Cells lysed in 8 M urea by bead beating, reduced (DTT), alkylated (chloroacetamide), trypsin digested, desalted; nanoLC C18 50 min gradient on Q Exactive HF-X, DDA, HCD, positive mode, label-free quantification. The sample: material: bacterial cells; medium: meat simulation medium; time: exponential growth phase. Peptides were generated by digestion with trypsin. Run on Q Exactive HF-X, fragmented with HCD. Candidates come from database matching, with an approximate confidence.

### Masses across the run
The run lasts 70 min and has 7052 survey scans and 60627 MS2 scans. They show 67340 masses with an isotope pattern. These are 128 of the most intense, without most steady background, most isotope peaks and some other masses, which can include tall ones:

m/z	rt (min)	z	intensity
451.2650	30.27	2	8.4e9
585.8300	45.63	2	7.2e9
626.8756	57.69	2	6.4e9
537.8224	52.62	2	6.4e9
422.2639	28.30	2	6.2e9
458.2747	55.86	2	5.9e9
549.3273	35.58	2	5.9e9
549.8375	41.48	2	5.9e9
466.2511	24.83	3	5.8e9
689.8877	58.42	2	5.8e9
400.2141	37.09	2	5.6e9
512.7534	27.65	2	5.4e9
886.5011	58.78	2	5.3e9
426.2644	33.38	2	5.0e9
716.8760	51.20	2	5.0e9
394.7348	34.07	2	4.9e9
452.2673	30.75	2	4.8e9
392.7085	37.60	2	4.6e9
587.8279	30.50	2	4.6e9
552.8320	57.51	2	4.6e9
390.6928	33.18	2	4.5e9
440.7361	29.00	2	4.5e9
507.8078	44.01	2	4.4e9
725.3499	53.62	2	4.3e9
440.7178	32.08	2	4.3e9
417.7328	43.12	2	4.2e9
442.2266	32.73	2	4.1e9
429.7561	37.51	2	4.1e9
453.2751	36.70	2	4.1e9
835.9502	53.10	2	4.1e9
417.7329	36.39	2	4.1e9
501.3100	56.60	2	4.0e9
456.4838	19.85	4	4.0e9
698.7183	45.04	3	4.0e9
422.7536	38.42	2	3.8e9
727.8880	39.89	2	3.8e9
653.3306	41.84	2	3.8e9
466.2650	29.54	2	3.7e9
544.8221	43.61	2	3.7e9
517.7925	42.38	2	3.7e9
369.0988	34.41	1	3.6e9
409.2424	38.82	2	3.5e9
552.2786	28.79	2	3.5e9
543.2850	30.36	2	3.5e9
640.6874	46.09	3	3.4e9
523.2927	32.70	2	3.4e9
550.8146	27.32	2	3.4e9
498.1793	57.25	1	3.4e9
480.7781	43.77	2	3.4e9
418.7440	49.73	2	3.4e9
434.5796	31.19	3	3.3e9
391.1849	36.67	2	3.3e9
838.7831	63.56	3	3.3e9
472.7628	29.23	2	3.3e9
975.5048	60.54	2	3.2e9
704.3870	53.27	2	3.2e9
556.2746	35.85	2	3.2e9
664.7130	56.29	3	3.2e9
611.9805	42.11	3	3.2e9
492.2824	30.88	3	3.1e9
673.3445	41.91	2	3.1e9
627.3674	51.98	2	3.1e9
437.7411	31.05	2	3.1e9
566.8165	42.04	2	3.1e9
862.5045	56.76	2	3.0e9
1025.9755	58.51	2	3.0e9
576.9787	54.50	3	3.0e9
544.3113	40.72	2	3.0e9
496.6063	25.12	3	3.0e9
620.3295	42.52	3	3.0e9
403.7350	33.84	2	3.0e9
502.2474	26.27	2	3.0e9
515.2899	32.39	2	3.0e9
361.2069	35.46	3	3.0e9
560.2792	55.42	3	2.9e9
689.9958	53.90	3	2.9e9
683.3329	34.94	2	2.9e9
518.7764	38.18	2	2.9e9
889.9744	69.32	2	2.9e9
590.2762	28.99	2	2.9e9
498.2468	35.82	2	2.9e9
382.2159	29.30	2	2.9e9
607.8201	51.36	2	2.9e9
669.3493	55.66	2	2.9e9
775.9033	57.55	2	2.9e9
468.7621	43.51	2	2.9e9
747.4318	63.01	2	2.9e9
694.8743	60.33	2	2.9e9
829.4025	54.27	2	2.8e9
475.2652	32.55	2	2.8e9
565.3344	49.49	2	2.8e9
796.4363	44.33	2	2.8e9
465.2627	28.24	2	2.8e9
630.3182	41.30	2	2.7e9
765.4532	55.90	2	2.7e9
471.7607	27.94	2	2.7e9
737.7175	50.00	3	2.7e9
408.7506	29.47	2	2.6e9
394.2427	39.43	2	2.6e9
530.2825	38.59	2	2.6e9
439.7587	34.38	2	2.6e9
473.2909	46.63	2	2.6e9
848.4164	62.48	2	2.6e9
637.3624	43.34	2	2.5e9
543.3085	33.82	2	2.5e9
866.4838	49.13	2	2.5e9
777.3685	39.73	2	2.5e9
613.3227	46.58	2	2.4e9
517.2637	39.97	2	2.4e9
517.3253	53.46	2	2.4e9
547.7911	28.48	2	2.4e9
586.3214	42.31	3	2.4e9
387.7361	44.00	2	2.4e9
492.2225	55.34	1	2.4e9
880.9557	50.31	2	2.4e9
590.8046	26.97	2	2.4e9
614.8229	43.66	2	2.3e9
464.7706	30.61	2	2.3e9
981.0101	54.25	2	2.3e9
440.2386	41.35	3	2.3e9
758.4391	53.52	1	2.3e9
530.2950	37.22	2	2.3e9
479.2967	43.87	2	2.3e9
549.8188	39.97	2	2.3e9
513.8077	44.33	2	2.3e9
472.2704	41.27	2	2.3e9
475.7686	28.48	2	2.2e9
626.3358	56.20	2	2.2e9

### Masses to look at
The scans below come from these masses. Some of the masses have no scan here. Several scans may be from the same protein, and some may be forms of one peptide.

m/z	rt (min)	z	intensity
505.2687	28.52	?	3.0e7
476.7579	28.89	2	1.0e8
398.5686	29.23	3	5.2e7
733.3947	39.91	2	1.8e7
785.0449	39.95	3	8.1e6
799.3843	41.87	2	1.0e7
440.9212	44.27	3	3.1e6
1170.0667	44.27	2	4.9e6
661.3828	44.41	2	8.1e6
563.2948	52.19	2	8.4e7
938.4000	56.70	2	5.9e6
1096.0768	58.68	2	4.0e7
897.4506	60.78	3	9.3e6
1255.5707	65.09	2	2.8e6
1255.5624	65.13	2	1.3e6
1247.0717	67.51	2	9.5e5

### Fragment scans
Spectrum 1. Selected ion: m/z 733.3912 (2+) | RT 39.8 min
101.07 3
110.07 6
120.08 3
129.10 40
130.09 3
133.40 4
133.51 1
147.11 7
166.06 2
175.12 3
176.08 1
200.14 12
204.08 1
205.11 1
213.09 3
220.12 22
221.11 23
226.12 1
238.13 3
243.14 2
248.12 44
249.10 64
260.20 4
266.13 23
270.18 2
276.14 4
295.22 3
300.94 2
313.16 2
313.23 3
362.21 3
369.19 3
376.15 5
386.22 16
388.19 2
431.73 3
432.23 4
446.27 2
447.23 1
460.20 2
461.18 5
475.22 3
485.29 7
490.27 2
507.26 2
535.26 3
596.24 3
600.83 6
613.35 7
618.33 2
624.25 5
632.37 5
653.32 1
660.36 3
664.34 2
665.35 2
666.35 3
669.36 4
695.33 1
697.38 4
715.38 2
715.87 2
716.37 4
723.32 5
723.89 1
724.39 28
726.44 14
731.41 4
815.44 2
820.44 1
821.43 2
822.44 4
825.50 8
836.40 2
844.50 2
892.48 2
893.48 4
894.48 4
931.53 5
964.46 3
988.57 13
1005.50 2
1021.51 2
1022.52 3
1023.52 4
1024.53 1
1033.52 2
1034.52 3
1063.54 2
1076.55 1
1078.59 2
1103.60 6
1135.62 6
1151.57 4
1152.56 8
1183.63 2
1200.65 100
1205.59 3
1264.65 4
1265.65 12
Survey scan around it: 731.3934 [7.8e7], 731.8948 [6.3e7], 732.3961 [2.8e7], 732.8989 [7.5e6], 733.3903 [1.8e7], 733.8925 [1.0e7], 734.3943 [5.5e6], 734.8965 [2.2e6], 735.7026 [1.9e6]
Candidate peptides:
* QHPDYVLQVPNR - 99%
Source protein: Alpha-galactosidase (KII88_02205, A0AB35FY71)
Fragment ions: {"101.07": "a1", "110.07": "imm(H)", "175.12": "y1", "213.09": "internal-PD", "238.13": "a2", "248.12": "b2-H2O", "249.10": "b2-NH3", "266.13": "b2", "369.19": "y3-NH3", "376.15": "internal-PDY", "386.22": "y3", "460.20": "b4-H2O", "461.18": "b4-NH3", "475.22": "internal-PDYV", "485.29": "y4", "600.83": "y10^2", "613.35": "y5", "624.25": "b5-NH3", "660.36": "y11-H2O^2", "669.36": "y11^2", "716.37": "internal-PDYVLQ", "723.32": "b6-NH3", "724.39": "precursor-H2O^2", "726.44": "y6", "825.50": "y7", "836.40": "b7-NH3", "964.46": "b8-NH3", "988.57": "y8", "1063.54": "b9-NH3", "1103.60": "y9", "1183.63": "y10-NH3", "1200.65": "y10"}
Looks chimeric with: SDKGFSILQQSQK, 2+, precursor 733.40. Ions: y1 147.11, y3 362.21, b4 388.19, b5 535.26, y5 618.33, y6 731.41, y7 844.50, y8 931.53, y10 1135.62

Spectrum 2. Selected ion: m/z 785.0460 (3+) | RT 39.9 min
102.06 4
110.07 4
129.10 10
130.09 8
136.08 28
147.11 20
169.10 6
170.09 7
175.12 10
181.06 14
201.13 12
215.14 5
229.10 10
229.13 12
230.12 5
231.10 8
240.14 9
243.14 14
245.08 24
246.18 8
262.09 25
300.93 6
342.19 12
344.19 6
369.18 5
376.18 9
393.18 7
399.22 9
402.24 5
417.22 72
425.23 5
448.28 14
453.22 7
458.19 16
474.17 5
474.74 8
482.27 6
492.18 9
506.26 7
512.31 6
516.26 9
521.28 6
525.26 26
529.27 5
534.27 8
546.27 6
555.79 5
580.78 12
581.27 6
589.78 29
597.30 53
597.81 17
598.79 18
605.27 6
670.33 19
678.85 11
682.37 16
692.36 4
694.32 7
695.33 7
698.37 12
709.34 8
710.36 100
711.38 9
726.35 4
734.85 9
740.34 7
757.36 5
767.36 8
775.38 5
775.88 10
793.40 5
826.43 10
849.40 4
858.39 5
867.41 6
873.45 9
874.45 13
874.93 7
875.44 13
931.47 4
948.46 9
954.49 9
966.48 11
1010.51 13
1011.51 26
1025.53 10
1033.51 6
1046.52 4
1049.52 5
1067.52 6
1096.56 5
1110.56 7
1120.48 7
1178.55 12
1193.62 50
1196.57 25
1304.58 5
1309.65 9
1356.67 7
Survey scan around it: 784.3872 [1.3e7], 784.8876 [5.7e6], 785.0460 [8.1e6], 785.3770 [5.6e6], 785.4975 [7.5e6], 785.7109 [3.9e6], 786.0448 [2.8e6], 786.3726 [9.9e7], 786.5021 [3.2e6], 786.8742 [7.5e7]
Candidate peptides:
* NM[+15.9949]TEIYSAAYPAAQQGEISHR - 99%
Source protein: Alpha-galactosidase (KII88_02205, A0AB35FY71)
Fragment ions: {"102.06": "imm(E)", "110.07": "imm(H)", "136.08": "imm(Y)", "175.12": "y1", "230.12": "internal-SAA", "240.14": "internal-PAA", "262.09": "b2", "344.19": "internal-TEI", "393.18": "internal-YSAA", "399.22": "y3", "474.17": "b4-H2O", "492.18": "b4", "605.27": "b5", "670.33": "y12-NH3^2", "678.85": "y12^2", "698.37": "y6", "793.40": "y15^2", "826.43": "y7", "874.93": "y16^2", "875.44": "y16^2 iso1", "931.47": "y17^2", "954.49": "y8", "1025.53": "y9", "1046.52": "y19^2", "1096.56": "y10", "1193.62": "y11", "1356.67": "y12"}
Looks chimeric with: VENDVHYFDTTVK, 2+, precursor 783.88. Ions: y1 147.11, y2 246.18, y4 448.28, b4 458.19, b6 694.32, y7 873.45, y8 1010.51

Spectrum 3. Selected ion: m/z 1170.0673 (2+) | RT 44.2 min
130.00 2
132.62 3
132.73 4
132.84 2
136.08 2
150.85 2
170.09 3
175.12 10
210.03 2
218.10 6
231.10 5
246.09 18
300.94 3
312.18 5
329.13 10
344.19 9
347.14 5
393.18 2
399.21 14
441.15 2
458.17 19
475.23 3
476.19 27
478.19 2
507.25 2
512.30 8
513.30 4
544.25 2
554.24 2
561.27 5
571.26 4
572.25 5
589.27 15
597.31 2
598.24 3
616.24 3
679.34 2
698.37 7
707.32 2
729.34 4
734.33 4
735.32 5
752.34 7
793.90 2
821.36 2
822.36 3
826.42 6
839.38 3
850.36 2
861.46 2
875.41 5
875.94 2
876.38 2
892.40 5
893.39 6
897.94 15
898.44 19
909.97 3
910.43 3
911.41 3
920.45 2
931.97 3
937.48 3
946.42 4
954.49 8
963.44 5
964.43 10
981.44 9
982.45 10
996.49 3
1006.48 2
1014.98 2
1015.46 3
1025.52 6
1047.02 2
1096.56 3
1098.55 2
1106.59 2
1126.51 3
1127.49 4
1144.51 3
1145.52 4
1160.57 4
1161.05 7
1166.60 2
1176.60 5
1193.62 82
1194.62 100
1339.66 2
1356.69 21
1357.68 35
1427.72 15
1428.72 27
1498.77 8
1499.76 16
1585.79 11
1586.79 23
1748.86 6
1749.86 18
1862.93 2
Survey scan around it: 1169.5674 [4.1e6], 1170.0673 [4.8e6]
Candidate peptides:
* NMTEIYSAAYPAAQQGEISHR selected as M+2 - 99%
Source protein: Alpha-galactosidase (KII88_02205, A0AB35FY71)
Fragment ions: {"136.08": "imm(Y)", "175.12": "y1", "218.10": "a2", "231.10": "internal-TE", "246.09": "b2", "312.18": "y2", "329.13": "b3-H2O", "344.19": "internal-TEI", "347.14": "b3", "393.18": "internal-YSAA", "399.21": "y3", "458.17": "b4-H2O", "475.23": "internal-MTEI", "476.19": "b4", "507.25": "internal-TEIY", "512.30": "y4", "561.27": "a5", "571.26": "b5-H2O", "572.25": "b5-NH3", "589.27": "b5", "597.31": "y11^2", "698.37": "y6", "734.33": "b6-H2O", "735.32": "b6-NH3", "752.34": "b6", "821.36": "b7-H2O", "822.36": "b7-H2O iso1", "826.42": "y7", "839.38": "b7", "892.40": "b8-H2O", "893.39": "b8-NH3", "954.49": "y8", "963.44": "b9-H2O", "964.43": "b9-NH3", "981.44": "b9", "982.45": "b9 iso1", "1025.52": "y9", "1096.56": "y10", "1126.51": "b10-H2O", "1127.49": "b10-NH3", "1144.51": "b10", "1145.52": "b10 iso1", "1176.60": "y11-NH3", "1193.62": "y11", "1194.62": "y11 iso1", "1339.66": "y12-NH3", "1356.69": "y12", "1357.68": "y12 iso1", "1427.72": "y13", "1428.72": "y13 iso1", "1498.77": "y14", "1499.76": "y14 iso1", "1585.79": "y15", "1586.79": "y15 iso1", "1748.86": "y16", "1749.86": "y16 iso1"}

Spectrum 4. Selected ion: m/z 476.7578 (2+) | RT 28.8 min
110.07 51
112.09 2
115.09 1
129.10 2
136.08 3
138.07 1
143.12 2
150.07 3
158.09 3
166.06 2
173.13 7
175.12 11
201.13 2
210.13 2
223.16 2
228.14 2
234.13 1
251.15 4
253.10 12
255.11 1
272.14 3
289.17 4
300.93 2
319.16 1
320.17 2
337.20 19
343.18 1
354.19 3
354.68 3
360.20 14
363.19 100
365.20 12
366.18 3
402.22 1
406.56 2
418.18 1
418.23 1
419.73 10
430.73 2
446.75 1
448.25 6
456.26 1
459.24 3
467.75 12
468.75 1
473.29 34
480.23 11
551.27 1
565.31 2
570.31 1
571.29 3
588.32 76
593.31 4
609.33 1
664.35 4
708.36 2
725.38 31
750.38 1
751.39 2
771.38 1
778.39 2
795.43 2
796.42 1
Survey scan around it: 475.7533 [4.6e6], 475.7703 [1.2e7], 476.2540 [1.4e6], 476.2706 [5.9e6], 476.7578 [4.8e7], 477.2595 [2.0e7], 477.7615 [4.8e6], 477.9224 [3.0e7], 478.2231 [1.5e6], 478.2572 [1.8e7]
Candidate peptides:
* GGLHDLANR - 99%
Source protein: Alpha-galactosidase (KII88_02205, A0AB35FY71)
Fragment ions: {"110.07": "imm(H)", "112.09": "imm(R-NH3)", "158.09": "y1-NH3", "175.12": "y1", "210.13": "b3-H2O", "223.16": "internal-LH-CO", "228.14": "b3", "251.15": "internal-LH", "253.10": "internal-HD", "272.14": "y2-NH3", "289.17": "y2", "337.20": "a4", "343.18": "y3-NH3", "354.19": "y6-H2O^2", "354.68": "y6-NH3^2", "360.20": "y3", "363.19": "y6^2", "365.20": "b4", "366.18": "internal-LHD", "419.73": "y7^2", "448.25": "y8^2", "456.26": "y4-NH3", "467.75": "precursor-H2O^2", "473.29": "y4", "480.23": "b5", "565.31": "a6", "570.31": "y5-H2O", "571.29": "y5-NH3", "588.32": "y5", "593.31": "b6", "664.35": "b7", "708.36": "y6-NH3", "725.38": "y6", "778.39": "b8"}

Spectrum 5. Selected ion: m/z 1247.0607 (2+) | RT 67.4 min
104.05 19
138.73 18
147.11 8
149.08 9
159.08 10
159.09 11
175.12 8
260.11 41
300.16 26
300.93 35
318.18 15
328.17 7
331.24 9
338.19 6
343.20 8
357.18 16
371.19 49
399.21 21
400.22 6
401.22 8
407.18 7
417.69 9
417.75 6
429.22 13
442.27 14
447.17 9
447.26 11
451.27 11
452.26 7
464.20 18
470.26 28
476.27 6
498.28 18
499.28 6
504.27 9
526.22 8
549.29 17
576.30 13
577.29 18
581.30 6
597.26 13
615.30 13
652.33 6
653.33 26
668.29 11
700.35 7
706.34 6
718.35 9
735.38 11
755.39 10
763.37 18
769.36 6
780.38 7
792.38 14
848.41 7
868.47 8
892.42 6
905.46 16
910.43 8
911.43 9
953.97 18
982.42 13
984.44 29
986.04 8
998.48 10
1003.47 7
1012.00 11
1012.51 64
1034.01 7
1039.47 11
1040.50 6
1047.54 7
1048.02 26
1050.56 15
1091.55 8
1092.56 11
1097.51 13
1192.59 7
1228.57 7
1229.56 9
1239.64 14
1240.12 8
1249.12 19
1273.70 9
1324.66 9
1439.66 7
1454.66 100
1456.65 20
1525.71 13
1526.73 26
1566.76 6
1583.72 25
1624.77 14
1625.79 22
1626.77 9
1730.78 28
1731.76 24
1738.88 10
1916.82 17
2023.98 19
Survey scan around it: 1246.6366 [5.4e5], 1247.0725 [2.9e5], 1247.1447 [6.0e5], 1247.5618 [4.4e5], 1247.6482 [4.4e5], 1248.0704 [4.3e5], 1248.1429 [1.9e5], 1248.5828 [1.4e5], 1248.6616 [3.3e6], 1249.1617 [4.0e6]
Candidate peptides:
* MQFGLWFEPEMISEDSDLYR - 90%
Source protein: Alpha-galactosidase (KII88_02205, A0AB35FY71)
Fragment ions: {"104.05": "imm(M)", "159.09": "imm(W)", "175.12": "y1", "260.11": "b2", "318.18": "internal-FGL", "338.19": "y2", "407.18": "b3", "447.17": "b4-NH3", "451.27": "y3", "464.20": "b4", "504.27": "internal-FGLW", "549.29": "a5", "577.29": "b5", "653.33": "y5", "735.38": "a6", "763.37": "b6", "892.42": "b7-H2O", "910.43": "b7", "984.44": "y8", "1039.47": "b8", "1097.51": "y9", "1228.57": "y10", "1229.56": "y10 iso1", "1454.66": "y12", "1583.72": "y13", "1730.78": "y14"}

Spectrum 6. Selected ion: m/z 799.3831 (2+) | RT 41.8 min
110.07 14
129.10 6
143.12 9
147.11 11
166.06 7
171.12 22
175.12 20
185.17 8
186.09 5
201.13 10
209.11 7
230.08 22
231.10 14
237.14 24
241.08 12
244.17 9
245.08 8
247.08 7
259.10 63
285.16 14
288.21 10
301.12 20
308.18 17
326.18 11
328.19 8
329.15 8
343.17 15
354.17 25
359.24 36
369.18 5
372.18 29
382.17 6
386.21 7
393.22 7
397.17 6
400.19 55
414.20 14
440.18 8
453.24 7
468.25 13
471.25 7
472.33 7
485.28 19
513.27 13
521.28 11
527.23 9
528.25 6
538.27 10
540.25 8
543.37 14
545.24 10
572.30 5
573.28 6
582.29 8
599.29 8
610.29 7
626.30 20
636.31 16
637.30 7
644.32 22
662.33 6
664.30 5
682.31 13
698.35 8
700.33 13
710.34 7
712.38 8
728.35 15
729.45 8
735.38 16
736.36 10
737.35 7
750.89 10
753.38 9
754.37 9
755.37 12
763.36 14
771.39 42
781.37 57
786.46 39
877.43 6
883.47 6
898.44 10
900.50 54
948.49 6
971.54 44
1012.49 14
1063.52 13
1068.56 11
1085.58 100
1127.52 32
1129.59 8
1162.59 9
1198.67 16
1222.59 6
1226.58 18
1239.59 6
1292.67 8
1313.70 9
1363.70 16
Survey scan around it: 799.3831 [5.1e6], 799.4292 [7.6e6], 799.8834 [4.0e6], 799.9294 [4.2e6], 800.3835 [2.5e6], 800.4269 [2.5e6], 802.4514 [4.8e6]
Candidate peptides:
* EEIVDNVYDQM[+15.9949]VK - 99%
Source protein: Alpha-galactosidase (KII88_02205, A0AB35FY71)
Fragment ions: {"129.10": "y1-H2O", "147.11": "y1", "231.10": "a2", "241.08": "b2-H2O", "259.10": "b2", "328.19": "internal-IVD", "329.15": "internal-VDN", "354.17": "b3-H2O", "372.18": "b3", "393.22": "y3", "400.19": "y6^2", "453.24": "b4-H2O", "471.25": "b4", "521.28": "y4", "636.31": "y5", "682.31": "b6-H2O", "700.33": "b6", "735.38": "y6-CH4SO", "781.37": "b7-H2O", "898.44": "y7", "948.49": "y8-CH4SO", "1012.49": "y8", "1063.52": "y9-CH4SO", "1127.52": "y9", "1162.59": "y10-CH4SO", "1226.58": "y10"}

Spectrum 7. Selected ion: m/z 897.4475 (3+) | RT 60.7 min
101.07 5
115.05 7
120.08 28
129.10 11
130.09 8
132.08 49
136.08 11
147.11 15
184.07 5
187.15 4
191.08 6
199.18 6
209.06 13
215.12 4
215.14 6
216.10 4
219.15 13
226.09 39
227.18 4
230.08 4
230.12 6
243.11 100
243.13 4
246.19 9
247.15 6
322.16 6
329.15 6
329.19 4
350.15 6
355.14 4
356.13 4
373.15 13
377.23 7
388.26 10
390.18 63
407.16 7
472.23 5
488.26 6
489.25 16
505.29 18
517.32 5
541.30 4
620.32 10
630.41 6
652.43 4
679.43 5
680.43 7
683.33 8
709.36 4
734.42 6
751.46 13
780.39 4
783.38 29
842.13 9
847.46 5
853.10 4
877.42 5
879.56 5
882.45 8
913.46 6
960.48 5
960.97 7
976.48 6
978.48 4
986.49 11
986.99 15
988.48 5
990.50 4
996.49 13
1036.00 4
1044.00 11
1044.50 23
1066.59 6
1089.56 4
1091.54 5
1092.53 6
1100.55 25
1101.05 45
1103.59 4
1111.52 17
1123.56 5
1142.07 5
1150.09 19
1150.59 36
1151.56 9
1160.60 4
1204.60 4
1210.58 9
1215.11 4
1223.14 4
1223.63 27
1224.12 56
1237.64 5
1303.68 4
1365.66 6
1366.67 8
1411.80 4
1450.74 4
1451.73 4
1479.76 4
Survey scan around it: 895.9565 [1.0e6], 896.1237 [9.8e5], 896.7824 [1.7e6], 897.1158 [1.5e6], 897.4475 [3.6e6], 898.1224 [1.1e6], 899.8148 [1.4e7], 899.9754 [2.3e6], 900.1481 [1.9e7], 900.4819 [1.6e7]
Candidate peptides:
* NQFVLDFSREEIVDNVYDQMVK selected as M+2 - 99%
Source protein: Alpha-galactosidase (KII88_02205, A0AB35FY71)
Fragment ions: {"101.07": "imm(Q)", "120.08": "imm(F)", "129.10": "y1-H2O", "130.09": "y1-NH3", "136.08": "imm(Y)", "147.11": "y1", "215.12": "a2", "215.14": "internal-EI-CO", "219.15": "internal-FV-CO", "226.09": "b2-NH3", "230.08": "internal-DN", "243.11": "b2", "243.13": "internal-EI", "246.19": "y2", "247.15": "internal-FV", "329.15": "internal-VDN", "373.15": "b3-NH3", "377.23": "y3", "390.18": "b3", "407.16": "internal-YDQ", "472.23": "b4-NH3", "488.26": "y4-NH3", "489.25": "b4", "505.29": "y4", "620.32": "y5", "683.33": "b11^2", "783.38": "y6", "882.45": "y7", "978.48": "y8-H2O", "986.49": "y16^2", "986.99": "y16^2 iso1", "996.49": "y8", "1044.00": "y17^2", "1044.50": "y17^2 iso1", "1089.56": "b9-H2O", "1091.54": "y18-H2O^2", "1092.53": "b18^2", "1100.55": "y18^2", "1101.05": "y18^2 iso1", "1111.52": "y9", "1215.11": "y20-NH3^2", "1365.66": "b11", "1366.67": "b11 iso1"}

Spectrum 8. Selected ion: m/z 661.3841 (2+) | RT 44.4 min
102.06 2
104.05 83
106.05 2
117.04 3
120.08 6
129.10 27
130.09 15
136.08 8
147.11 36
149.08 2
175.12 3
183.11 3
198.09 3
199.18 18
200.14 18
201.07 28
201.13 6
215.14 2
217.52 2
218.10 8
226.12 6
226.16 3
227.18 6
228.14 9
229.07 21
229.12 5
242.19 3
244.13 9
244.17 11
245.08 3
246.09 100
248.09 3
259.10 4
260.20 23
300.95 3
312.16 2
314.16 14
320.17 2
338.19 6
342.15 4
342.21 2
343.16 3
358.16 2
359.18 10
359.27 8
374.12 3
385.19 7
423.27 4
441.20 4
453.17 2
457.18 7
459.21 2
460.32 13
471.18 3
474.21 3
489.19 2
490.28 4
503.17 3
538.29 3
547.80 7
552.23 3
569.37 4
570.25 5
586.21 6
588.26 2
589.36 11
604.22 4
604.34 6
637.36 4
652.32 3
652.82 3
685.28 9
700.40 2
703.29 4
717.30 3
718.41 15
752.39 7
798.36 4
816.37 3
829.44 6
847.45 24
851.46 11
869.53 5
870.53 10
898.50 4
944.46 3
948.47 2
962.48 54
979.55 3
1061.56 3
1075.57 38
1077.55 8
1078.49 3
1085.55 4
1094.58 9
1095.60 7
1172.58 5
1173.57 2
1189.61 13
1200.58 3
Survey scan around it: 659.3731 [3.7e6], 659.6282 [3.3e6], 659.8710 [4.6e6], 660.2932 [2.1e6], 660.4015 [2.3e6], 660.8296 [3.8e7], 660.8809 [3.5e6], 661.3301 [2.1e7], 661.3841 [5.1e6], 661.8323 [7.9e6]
Candidate peptides:
* ILDKVDVDYIK selected as M+1 - 99%
Source protein: Alpha-galactosidase (KII88_02205, A0AB35FY71)
Fragment ions: {"129.10": "y1-H2O", "130.09": "y1-NH3", "136.08": "imm(Y)", "147.11": "y1", "199.18": "a2", "227.18": "b2", "242.19": "y2-H2O", "260.20": "y2", "342.21": "b3", "423.27": "y3", "490.28": "y8^2", "538.29": "y4", "547.80": "y9^2", "569.37": "b5", "604.34": "y10^2", "637.36": "y5", "752.39": "y6", "851.46": "y7", "898.50": "b8", "979.55": "y8", "1061.56": "b9", "1077.55": "y9-NH3", "1094.58": "y9"}

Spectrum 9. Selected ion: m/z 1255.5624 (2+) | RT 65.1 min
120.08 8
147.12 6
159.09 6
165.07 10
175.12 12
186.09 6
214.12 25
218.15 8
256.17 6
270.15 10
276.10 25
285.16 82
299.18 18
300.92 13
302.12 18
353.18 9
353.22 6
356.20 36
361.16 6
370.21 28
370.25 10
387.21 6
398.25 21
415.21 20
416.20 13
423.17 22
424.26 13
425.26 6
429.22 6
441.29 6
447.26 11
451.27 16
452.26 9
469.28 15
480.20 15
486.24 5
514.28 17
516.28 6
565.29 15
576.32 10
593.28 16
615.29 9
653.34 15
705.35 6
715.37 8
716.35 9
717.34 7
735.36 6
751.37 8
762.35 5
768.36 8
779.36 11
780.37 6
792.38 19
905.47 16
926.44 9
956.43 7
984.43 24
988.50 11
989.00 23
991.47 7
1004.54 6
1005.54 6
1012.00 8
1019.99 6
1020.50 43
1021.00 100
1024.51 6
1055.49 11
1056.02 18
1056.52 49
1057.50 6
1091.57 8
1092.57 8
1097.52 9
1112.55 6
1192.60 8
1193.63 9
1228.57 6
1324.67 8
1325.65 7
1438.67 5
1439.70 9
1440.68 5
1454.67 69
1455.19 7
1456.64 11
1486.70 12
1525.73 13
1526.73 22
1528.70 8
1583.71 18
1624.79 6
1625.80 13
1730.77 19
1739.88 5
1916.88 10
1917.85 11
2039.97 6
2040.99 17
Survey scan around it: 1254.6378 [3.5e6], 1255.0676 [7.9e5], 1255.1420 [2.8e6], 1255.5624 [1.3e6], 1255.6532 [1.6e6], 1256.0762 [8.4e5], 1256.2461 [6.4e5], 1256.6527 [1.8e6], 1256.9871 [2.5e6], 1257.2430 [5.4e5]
Candidate peptides:
* M[+15.9949]QFGLWFEPEMISEDSDLYR selected as M+1 - 90%
Source protein: Alpha-galactosidase (KII88_02205, A0AB35FY71)
Fragment ions: {"120.08": "imm(F)", "159.09": "imm(W)", "175.12": "y1", "276.10": "b2", "423.17": "b3", "451.27": "y3", "480.20": "b4", "565.29": "a5", "593.28": "b5", "653.34": "y5", "715.37": "b6-CH4SO", "751.37": "a6", "768.36": "y6", "779.36": "b6", "926.44": "b7", "984.43": "y8", "1055.49": "b8", "1097.52": "y9", "1228.57": "y10", "1454.67": "y12", "1583.71": "y13", "1730.77": "y14", "1916.88": "y15"}

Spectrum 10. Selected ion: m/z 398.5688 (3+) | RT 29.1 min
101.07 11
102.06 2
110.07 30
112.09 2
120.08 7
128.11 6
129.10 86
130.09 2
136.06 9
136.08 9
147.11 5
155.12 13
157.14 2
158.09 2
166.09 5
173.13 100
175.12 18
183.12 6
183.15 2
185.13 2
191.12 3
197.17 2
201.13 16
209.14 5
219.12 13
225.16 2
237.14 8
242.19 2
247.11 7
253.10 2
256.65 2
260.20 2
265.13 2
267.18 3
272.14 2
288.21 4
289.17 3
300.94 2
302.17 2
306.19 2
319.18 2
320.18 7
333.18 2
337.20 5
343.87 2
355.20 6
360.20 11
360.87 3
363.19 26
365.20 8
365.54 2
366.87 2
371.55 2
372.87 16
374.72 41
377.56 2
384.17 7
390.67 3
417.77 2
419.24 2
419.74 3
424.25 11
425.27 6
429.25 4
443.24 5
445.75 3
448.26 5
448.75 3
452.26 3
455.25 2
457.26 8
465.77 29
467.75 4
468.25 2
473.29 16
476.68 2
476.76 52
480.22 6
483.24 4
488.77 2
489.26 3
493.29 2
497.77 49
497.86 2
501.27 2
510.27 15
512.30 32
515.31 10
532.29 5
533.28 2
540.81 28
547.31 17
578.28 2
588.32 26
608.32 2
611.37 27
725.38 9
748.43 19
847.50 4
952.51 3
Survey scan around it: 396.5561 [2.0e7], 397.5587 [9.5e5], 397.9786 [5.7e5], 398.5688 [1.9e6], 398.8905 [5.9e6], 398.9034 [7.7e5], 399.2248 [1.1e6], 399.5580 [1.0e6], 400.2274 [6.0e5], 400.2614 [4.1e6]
Relative to scan 4, the neutral mass is about 241.18 Da heavier. Shared peaks include scan 4's y1, y2, y3, y4, y5, y6, y6^2 and y7^2.
Candidate peptides:
* LKGGLHDLANR - 99%
Source protein: Alpha-galactosidase (KII88_02205, A0AB35FY71)
Fragment ions: {"110.07": "imm(H)", "112.09": "imm(R-NH3)", "158.09": "y1-NH3", "175.12": "y1", "225.16": "b2-NH3", "242.19": "b2", "272.14": "y2-NH3", "289.17": "y2", "360.20": "y3", "360.87": "y10^3", "363.19": "y6^2", "365.20": "internal-GGLH", "419.74": "y7^2", "467.75": "y9-H2O^2", "468.25": "y9-NH3^2", "473.29": "y4", "476.76": "y9^2", "532.29": "y10-NH3^2", "540.81": "y10^2", "588.32": "y5", "725.38": "y6", "952.51": "y9"}
Looks chimeric with: TVM[+15.9949]VHVSHLR, 3+, precursor 398.89. Ions: b2 201.13, y2 288.21, y3 425.27, y4 512.30, y5 611.37, y6 748.43, y7 847.50

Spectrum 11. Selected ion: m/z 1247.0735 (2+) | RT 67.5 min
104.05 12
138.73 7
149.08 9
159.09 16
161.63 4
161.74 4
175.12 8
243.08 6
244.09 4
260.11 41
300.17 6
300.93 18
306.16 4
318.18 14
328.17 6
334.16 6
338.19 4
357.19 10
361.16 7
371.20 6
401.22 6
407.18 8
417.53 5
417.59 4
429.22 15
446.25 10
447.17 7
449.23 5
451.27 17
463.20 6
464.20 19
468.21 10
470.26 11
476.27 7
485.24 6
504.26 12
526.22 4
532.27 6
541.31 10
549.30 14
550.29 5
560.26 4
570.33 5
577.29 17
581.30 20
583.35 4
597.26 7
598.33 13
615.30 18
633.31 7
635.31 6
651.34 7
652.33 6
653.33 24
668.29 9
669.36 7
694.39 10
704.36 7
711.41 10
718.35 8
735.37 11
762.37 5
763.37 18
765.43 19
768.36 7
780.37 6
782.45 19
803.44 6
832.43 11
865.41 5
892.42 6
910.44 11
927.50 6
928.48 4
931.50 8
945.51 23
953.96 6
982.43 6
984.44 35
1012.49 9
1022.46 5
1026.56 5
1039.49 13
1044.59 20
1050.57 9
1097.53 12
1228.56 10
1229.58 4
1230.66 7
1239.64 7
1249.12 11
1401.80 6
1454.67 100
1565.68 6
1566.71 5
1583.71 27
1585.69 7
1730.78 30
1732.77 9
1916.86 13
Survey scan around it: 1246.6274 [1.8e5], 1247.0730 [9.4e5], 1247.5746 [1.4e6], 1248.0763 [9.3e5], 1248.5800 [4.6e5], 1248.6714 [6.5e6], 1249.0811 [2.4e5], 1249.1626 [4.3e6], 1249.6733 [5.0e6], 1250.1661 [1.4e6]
The same precursor as scan 5 and at about the same time. Shared peaks include that scan's y3, y5, y8, y9, y10, y12, y13 and y14.
Candidate peptides:
* MQFGLWFEPEMISEDSDLYR - 99%
Source protein: Alpha-galactosidase (KII88_02205, A0AB35FY71)
Fragment ions: {"104.05": "imm(M)", "159.09": "imm(W)", "175.12": "y1", "243.08": "b2-NH3", "260.11": "b2", "306.16": "internal-WF-CO", "318.18": "internal-FGL", "334.16": "internal-WF", "338.19": "y2", "407.18": "b3", "446.25": "internal-QFGL", "447.17": "b4-NH3", "451.27": "y3", "463.20": "internal-WFE", "464.20": "b4", "549.30": "a5", "560.26": "b5-NH3", "577.29": "b5", "653.33": "y5", "763.37": "b6", "768.36": "y6", "892.42": "b7-H2O", "910.44": "b7", "984.44": "y8", "1022.46": "b8-NH3", "1039.49": "b8", "1097.53": "y9", "1228.56": "y10", "1454.67": "y12", "1583.71": "y13", "1730.78": "y14", "1916.86": "y15"}

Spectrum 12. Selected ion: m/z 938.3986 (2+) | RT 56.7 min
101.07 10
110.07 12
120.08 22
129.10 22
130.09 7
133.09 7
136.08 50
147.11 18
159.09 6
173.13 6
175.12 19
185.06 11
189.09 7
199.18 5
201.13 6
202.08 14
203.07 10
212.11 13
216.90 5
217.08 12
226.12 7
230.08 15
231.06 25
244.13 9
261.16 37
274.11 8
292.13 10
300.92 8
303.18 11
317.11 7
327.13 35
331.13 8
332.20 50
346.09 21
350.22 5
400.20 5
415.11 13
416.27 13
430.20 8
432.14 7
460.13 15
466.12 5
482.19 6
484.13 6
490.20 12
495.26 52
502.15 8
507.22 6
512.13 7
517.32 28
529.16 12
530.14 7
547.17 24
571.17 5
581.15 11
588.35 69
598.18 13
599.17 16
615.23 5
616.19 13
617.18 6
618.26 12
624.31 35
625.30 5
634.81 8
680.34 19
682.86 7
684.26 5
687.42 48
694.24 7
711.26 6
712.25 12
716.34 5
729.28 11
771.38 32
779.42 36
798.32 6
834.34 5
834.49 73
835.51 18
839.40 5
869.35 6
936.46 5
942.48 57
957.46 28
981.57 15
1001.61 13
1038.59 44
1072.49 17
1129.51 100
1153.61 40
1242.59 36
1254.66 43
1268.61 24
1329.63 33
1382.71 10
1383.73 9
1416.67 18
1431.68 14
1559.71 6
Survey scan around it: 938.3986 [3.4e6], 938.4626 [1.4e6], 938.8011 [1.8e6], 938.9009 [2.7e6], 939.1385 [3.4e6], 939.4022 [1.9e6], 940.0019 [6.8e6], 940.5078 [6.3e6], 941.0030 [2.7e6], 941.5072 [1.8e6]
Candidate peptides:
* DDDNSSLGDWFEYANK - 99%
Source protein: Alpha-galactosidase (KII88_02205, A0AB35FY71)
Fragment ions: {"120.08": "imm(F)", "129.10": "y1-H2O", "130.09": "y1-NH3", "136.08": "imm(Y)", "147.11": "y1", "159.09": "imm(W)", "203.07": "a2", "231.06": "b2", "244.13": "y2-NH3", "261.16": "y2", "317.11": "internal-DNS", "332.20": "y3", "346.09": "b3", "432.14": "a4", "460.13": "b4", "495.26": "y4", "529.16": "b5-H2O", "530.14": "b5-NH3", "547.17": "b5", "616.19": "b6-H2O", "617.18": "b6-NH3", "624.31": "y5", "729.28": "b7-H2O", "771.38": "y6", "957.46": "y7", "1072.49": "y8", "1129.51": "y9", "1242.59": "y10", "1329.63": "y11", "1416.67": "y12"}

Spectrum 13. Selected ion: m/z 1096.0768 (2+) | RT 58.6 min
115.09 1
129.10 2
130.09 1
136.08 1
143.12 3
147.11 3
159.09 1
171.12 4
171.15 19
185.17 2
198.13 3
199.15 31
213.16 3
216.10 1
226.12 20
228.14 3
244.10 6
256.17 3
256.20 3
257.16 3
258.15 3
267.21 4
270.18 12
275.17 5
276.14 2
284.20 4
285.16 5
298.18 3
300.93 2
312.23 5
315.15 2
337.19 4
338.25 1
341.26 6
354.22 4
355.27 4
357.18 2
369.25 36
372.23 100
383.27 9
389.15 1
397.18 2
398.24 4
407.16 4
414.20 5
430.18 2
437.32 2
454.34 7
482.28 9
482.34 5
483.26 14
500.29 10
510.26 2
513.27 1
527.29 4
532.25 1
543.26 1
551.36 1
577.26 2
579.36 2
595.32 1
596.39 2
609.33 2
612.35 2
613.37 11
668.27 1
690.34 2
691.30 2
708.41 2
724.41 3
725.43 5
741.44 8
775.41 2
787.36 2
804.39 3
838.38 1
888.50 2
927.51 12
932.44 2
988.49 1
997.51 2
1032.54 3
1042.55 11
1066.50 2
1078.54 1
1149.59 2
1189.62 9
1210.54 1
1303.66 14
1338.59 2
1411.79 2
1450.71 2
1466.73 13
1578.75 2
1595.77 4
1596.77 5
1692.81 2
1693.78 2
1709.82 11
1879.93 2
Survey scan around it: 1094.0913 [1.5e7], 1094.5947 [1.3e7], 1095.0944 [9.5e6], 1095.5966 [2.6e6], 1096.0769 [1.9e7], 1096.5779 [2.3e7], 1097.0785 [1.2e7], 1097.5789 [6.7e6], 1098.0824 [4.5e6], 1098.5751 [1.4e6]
Candidate peptides:
* VVIGINEYNFDWQLQPQK - 99%
Source protein: Alpha-galactosidase (KII88_02205, A0AB35FY71)
Fragment ions: {"129.10": "y1-H2O", "130.09": "y1-NH3", "136.08": "imm(Y)", "143.12": "internal-IG-CO", "147.11": "y1", "159.09": "imm(W)", "171.12": "internal-IG", "171.15": "a2", "185.17": "internal-VI-CO", "198.13": "internal-QP-CO", "199.15": "b2", "213.16": "internal-VI", "216.10": "internal-NE-CO", "226.12": "internal-QP", "228.14": "internal-IN", "244.10": "internal-NE", "257.16": "y2-H2O", "258.15": "y2-NH3", "270.18": "internal-VIG", "275.17": "y2", "284.20": "internal-IGI", "285.16": "internal-GIN", "312.23": "b3", "315.15": "internal-WQ", "341.26": "a4", "354.22": "y3-H2O", "357.18": "internal-INE", "369.25": "b4", "372.23": "y3", "383.27": "internal-VIGI", "389.15": "internal-NEY-H2O", "398.24": "internal-IGIN", "407.16": "internal-NEY", "414.20": "internal-GINE", "430.18": "internal-DWQ", "454.34": "a5", "482.28": "y4-H2O", "482.34": "b5", "483.26": "y4-NH3", "500.29": "y4", "543.26": "internal-DWQL", "579.36": "b6-NH3", "613.37": "y5", "708.41": "b7-NH3", "724.41": "y6-NH3", "725.43": "b7", "741.44": "y6", "927.51": "y7", "988.49": "y16-NH3^2", "1042.55": "y8", "1189.62": "y9", "1303.66": "y10", "1450.71": "b12", "1466.73": "y11", "1595.77": "y12", "1596.77": "y12 iso1", "1709.82": "y13", "1879.93": "y15"}

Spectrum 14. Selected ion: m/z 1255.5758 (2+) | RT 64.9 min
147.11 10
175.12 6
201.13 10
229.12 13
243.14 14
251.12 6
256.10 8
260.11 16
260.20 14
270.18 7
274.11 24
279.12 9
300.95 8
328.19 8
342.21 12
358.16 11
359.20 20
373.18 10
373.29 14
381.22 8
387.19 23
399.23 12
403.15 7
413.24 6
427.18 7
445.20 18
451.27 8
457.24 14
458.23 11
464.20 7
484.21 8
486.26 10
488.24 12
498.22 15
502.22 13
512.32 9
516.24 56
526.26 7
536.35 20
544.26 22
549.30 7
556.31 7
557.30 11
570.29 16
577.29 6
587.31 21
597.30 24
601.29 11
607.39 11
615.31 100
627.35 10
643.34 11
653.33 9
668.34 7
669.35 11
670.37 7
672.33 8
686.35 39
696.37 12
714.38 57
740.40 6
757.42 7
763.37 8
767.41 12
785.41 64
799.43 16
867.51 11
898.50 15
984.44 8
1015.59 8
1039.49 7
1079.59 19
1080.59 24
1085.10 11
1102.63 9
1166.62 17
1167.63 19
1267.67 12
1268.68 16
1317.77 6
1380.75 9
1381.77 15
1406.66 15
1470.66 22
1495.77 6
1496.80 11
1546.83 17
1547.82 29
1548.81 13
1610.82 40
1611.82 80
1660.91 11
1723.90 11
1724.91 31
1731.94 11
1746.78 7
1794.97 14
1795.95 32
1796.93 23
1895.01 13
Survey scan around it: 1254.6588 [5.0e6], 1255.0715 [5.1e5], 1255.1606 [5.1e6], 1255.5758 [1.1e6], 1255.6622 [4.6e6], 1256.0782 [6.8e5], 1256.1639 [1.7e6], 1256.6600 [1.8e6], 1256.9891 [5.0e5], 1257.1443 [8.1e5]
Candidate peptides:
* MQFGLWFEPEM[+15.9949]ISEDSDLYR selected as M+1 - 80%
* something else - 20%
Source protein: Alpha-galactosidase (KII88_02205, A0AB35FY71), if the peptide is right
Fragment ions: {"175.12": "y1", "260.11": "b2", "451.27": "y3", "464.20": "b4", "653.33": "y5", "763.37": "b6", "984.44": "y8", "1039.49": "b8", "1406.66": "y12-CH4SO", "1470.66": "y12", "1746.78": "y14"}

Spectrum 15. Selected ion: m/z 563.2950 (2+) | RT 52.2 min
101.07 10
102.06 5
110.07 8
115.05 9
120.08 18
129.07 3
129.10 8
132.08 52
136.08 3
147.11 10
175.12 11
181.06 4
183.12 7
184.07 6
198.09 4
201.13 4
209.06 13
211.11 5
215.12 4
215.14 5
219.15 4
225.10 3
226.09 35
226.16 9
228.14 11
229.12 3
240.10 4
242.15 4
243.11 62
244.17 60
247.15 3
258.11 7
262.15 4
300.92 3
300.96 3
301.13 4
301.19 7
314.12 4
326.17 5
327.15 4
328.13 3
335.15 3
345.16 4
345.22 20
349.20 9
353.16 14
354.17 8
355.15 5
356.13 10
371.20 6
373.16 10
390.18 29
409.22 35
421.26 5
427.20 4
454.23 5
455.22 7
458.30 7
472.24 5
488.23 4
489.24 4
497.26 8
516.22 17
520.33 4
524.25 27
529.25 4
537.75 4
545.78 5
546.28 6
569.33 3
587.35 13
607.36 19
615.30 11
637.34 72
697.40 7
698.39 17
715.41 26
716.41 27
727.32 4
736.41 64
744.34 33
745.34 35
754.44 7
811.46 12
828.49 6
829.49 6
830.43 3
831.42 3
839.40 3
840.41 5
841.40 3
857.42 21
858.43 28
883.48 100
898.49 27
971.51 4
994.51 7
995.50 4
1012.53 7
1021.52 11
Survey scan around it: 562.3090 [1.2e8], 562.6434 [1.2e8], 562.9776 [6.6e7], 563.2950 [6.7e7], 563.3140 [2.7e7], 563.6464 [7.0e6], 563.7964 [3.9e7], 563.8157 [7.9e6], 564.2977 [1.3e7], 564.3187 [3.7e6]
Candidate peptides:
* NQFVLDFSR - 99%
Source protein: Alpha-galactosidase (KII88_02205, A0AB35FY71)
Fragment ions: {"101.07": "imm(Q)", "120.08": "imm(F)", "175.12": "y1", "215.12": "a2", "225.10": "b2-H2O", "226.09": "b2-NH3", "243.11": "b2", "262.15": "y2", "373.16": "b3-NH3", "390.18": "b3", "409.22": "y3", "497.26": "y8-H2O^2", "524.25": "y4", "637.34": "y5", "736.41": "y6", "883.48": "y7", "994.51": "y8-NH3"}
Looks chimeric with: NTHYVELIQEITPK, 3+, precursor 562.31. Ions: y1 147.11, y2 244.17, y3 345.22, b3 353.16, y4 458.30, b4 516.22, b5 615.30, y6 715.41, b6 744.34, b7 857.42

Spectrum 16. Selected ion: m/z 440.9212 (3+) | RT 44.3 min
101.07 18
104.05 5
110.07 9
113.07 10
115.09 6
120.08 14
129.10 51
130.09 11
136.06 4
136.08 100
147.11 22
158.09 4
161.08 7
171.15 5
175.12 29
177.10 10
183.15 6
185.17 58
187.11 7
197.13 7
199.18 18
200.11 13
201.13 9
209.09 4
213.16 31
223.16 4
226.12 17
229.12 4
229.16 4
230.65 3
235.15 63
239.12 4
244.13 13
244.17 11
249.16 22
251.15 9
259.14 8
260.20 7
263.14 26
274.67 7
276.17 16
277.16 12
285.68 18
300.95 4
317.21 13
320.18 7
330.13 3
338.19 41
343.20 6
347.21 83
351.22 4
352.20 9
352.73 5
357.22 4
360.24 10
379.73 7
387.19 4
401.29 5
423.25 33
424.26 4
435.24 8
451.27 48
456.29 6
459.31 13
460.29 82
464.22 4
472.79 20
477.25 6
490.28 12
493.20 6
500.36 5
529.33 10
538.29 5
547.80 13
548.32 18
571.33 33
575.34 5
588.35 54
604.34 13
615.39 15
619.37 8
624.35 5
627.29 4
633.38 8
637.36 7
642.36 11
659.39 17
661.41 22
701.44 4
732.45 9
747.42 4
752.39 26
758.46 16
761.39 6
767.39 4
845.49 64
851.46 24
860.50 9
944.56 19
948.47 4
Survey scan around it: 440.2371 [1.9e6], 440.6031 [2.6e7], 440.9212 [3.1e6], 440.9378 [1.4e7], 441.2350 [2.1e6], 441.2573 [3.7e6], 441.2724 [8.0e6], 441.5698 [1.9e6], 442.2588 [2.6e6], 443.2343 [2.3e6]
Candidate peptides:
* ILDKVDVDYIK - 90%
Source protein: Alpha-galactosidase (KII88_02205, A0AB35FY71)
Fragment ions: {"129.10": "y1-H2O", "130.09": "y1-NH3", "136.08": "imm(Y)", "147.11": "y1", "199.18": "a2", "260.20": "y2", "490.28": "y8^2", "538.29": "y4", "547.80": "y9^2", "604.34": "y10^2", "637.36": "y5", "752.39": "y6", "851.46": "y7"}
Looks chimeric with: VYIVSGLEVGKR, 3+, precursor 440.60. Ions: y1 175.12, b2 263.14, y3 360.24, y4 459.31, y5 588.35, y6 701.44, y7 758.46, y8 845.49, y9 944.56

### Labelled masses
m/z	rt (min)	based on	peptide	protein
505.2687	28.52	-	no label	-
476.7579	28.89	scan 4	GGLHDLANR	Alpha-galactosidase (A0AB35FY71)
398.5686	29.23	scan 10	LKGGLHDLANR	Alpha-galactosidase (A0AB35FY71)
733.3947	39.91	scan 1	QHPDYVLQVPNR	Alpha-galactosidase (A0AB35FY71)
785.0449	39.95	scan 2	NM[+15.9949]TEIYSAAYPAAQQGEISHR	Alpha-galactosidase (A0AB35FY71)
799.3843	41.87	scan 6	EEIVDNVYDQM[+15.9949]VK	Alpha-galactosidase (A0AB35FY71)
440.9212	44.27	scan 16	ILDKVDVDYIK	Alpha-galactosidase (A0AB35FY71)
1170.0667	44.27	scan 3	NMTEIYSAAYPAAQQGEISHR selected as M+2	Alpha-galactosidase (A0AB35FY71)
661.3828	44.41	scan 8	ILDKVDVDYIK selected as M+1	Alpha-galactosidase (A0AB35FY71)
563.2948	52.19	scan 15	NQFVLDFSR	Alpha-galactosidase (A0AB35FY71)
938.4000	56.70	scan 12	DDDNSSLGDWFEYANK	Alpha-galactosidase (A0AB35FY71)
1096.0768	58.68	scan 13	VVIGINEYNFDWQLQPQK	Alpha-galactosidase (A0AB35FY71)
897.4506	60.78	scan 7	NQFVLDFSREEIVDNVYDQMVK selected as M+2	Alpha-galactosidase (A0AB35FY71)
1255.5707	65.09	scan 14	MQFGLWFEPEM[+15.9949]ISEDSDLYR selected as M+1 (uncertain)	Alpha-galactosidase (A0AB35FY71), if the peptide is right
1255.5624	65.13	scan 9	M[+15.9949]QFGLWFEPEMISEDSDLYR selected as M+1	Alpha-galactosidase (A0AB35FY71)
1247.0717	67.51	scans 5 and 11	MQFGLWFEPEMISEDSDLYR	Alpha-galactosidase (A0AB35FY71)

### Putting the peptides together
- Scans 1, 2, 3, 4, 5, 6, 7, 8, 9, 10, 11, 12, 13, 15 and 16: 11 peptides of Alpha-galactosidase (KII88_02205, A0AB35FY71). These scans cover residues 275-292, 378-404, 410-441, 448-480 and 486-506 of its 738 residues. Scan 14 may belong here too.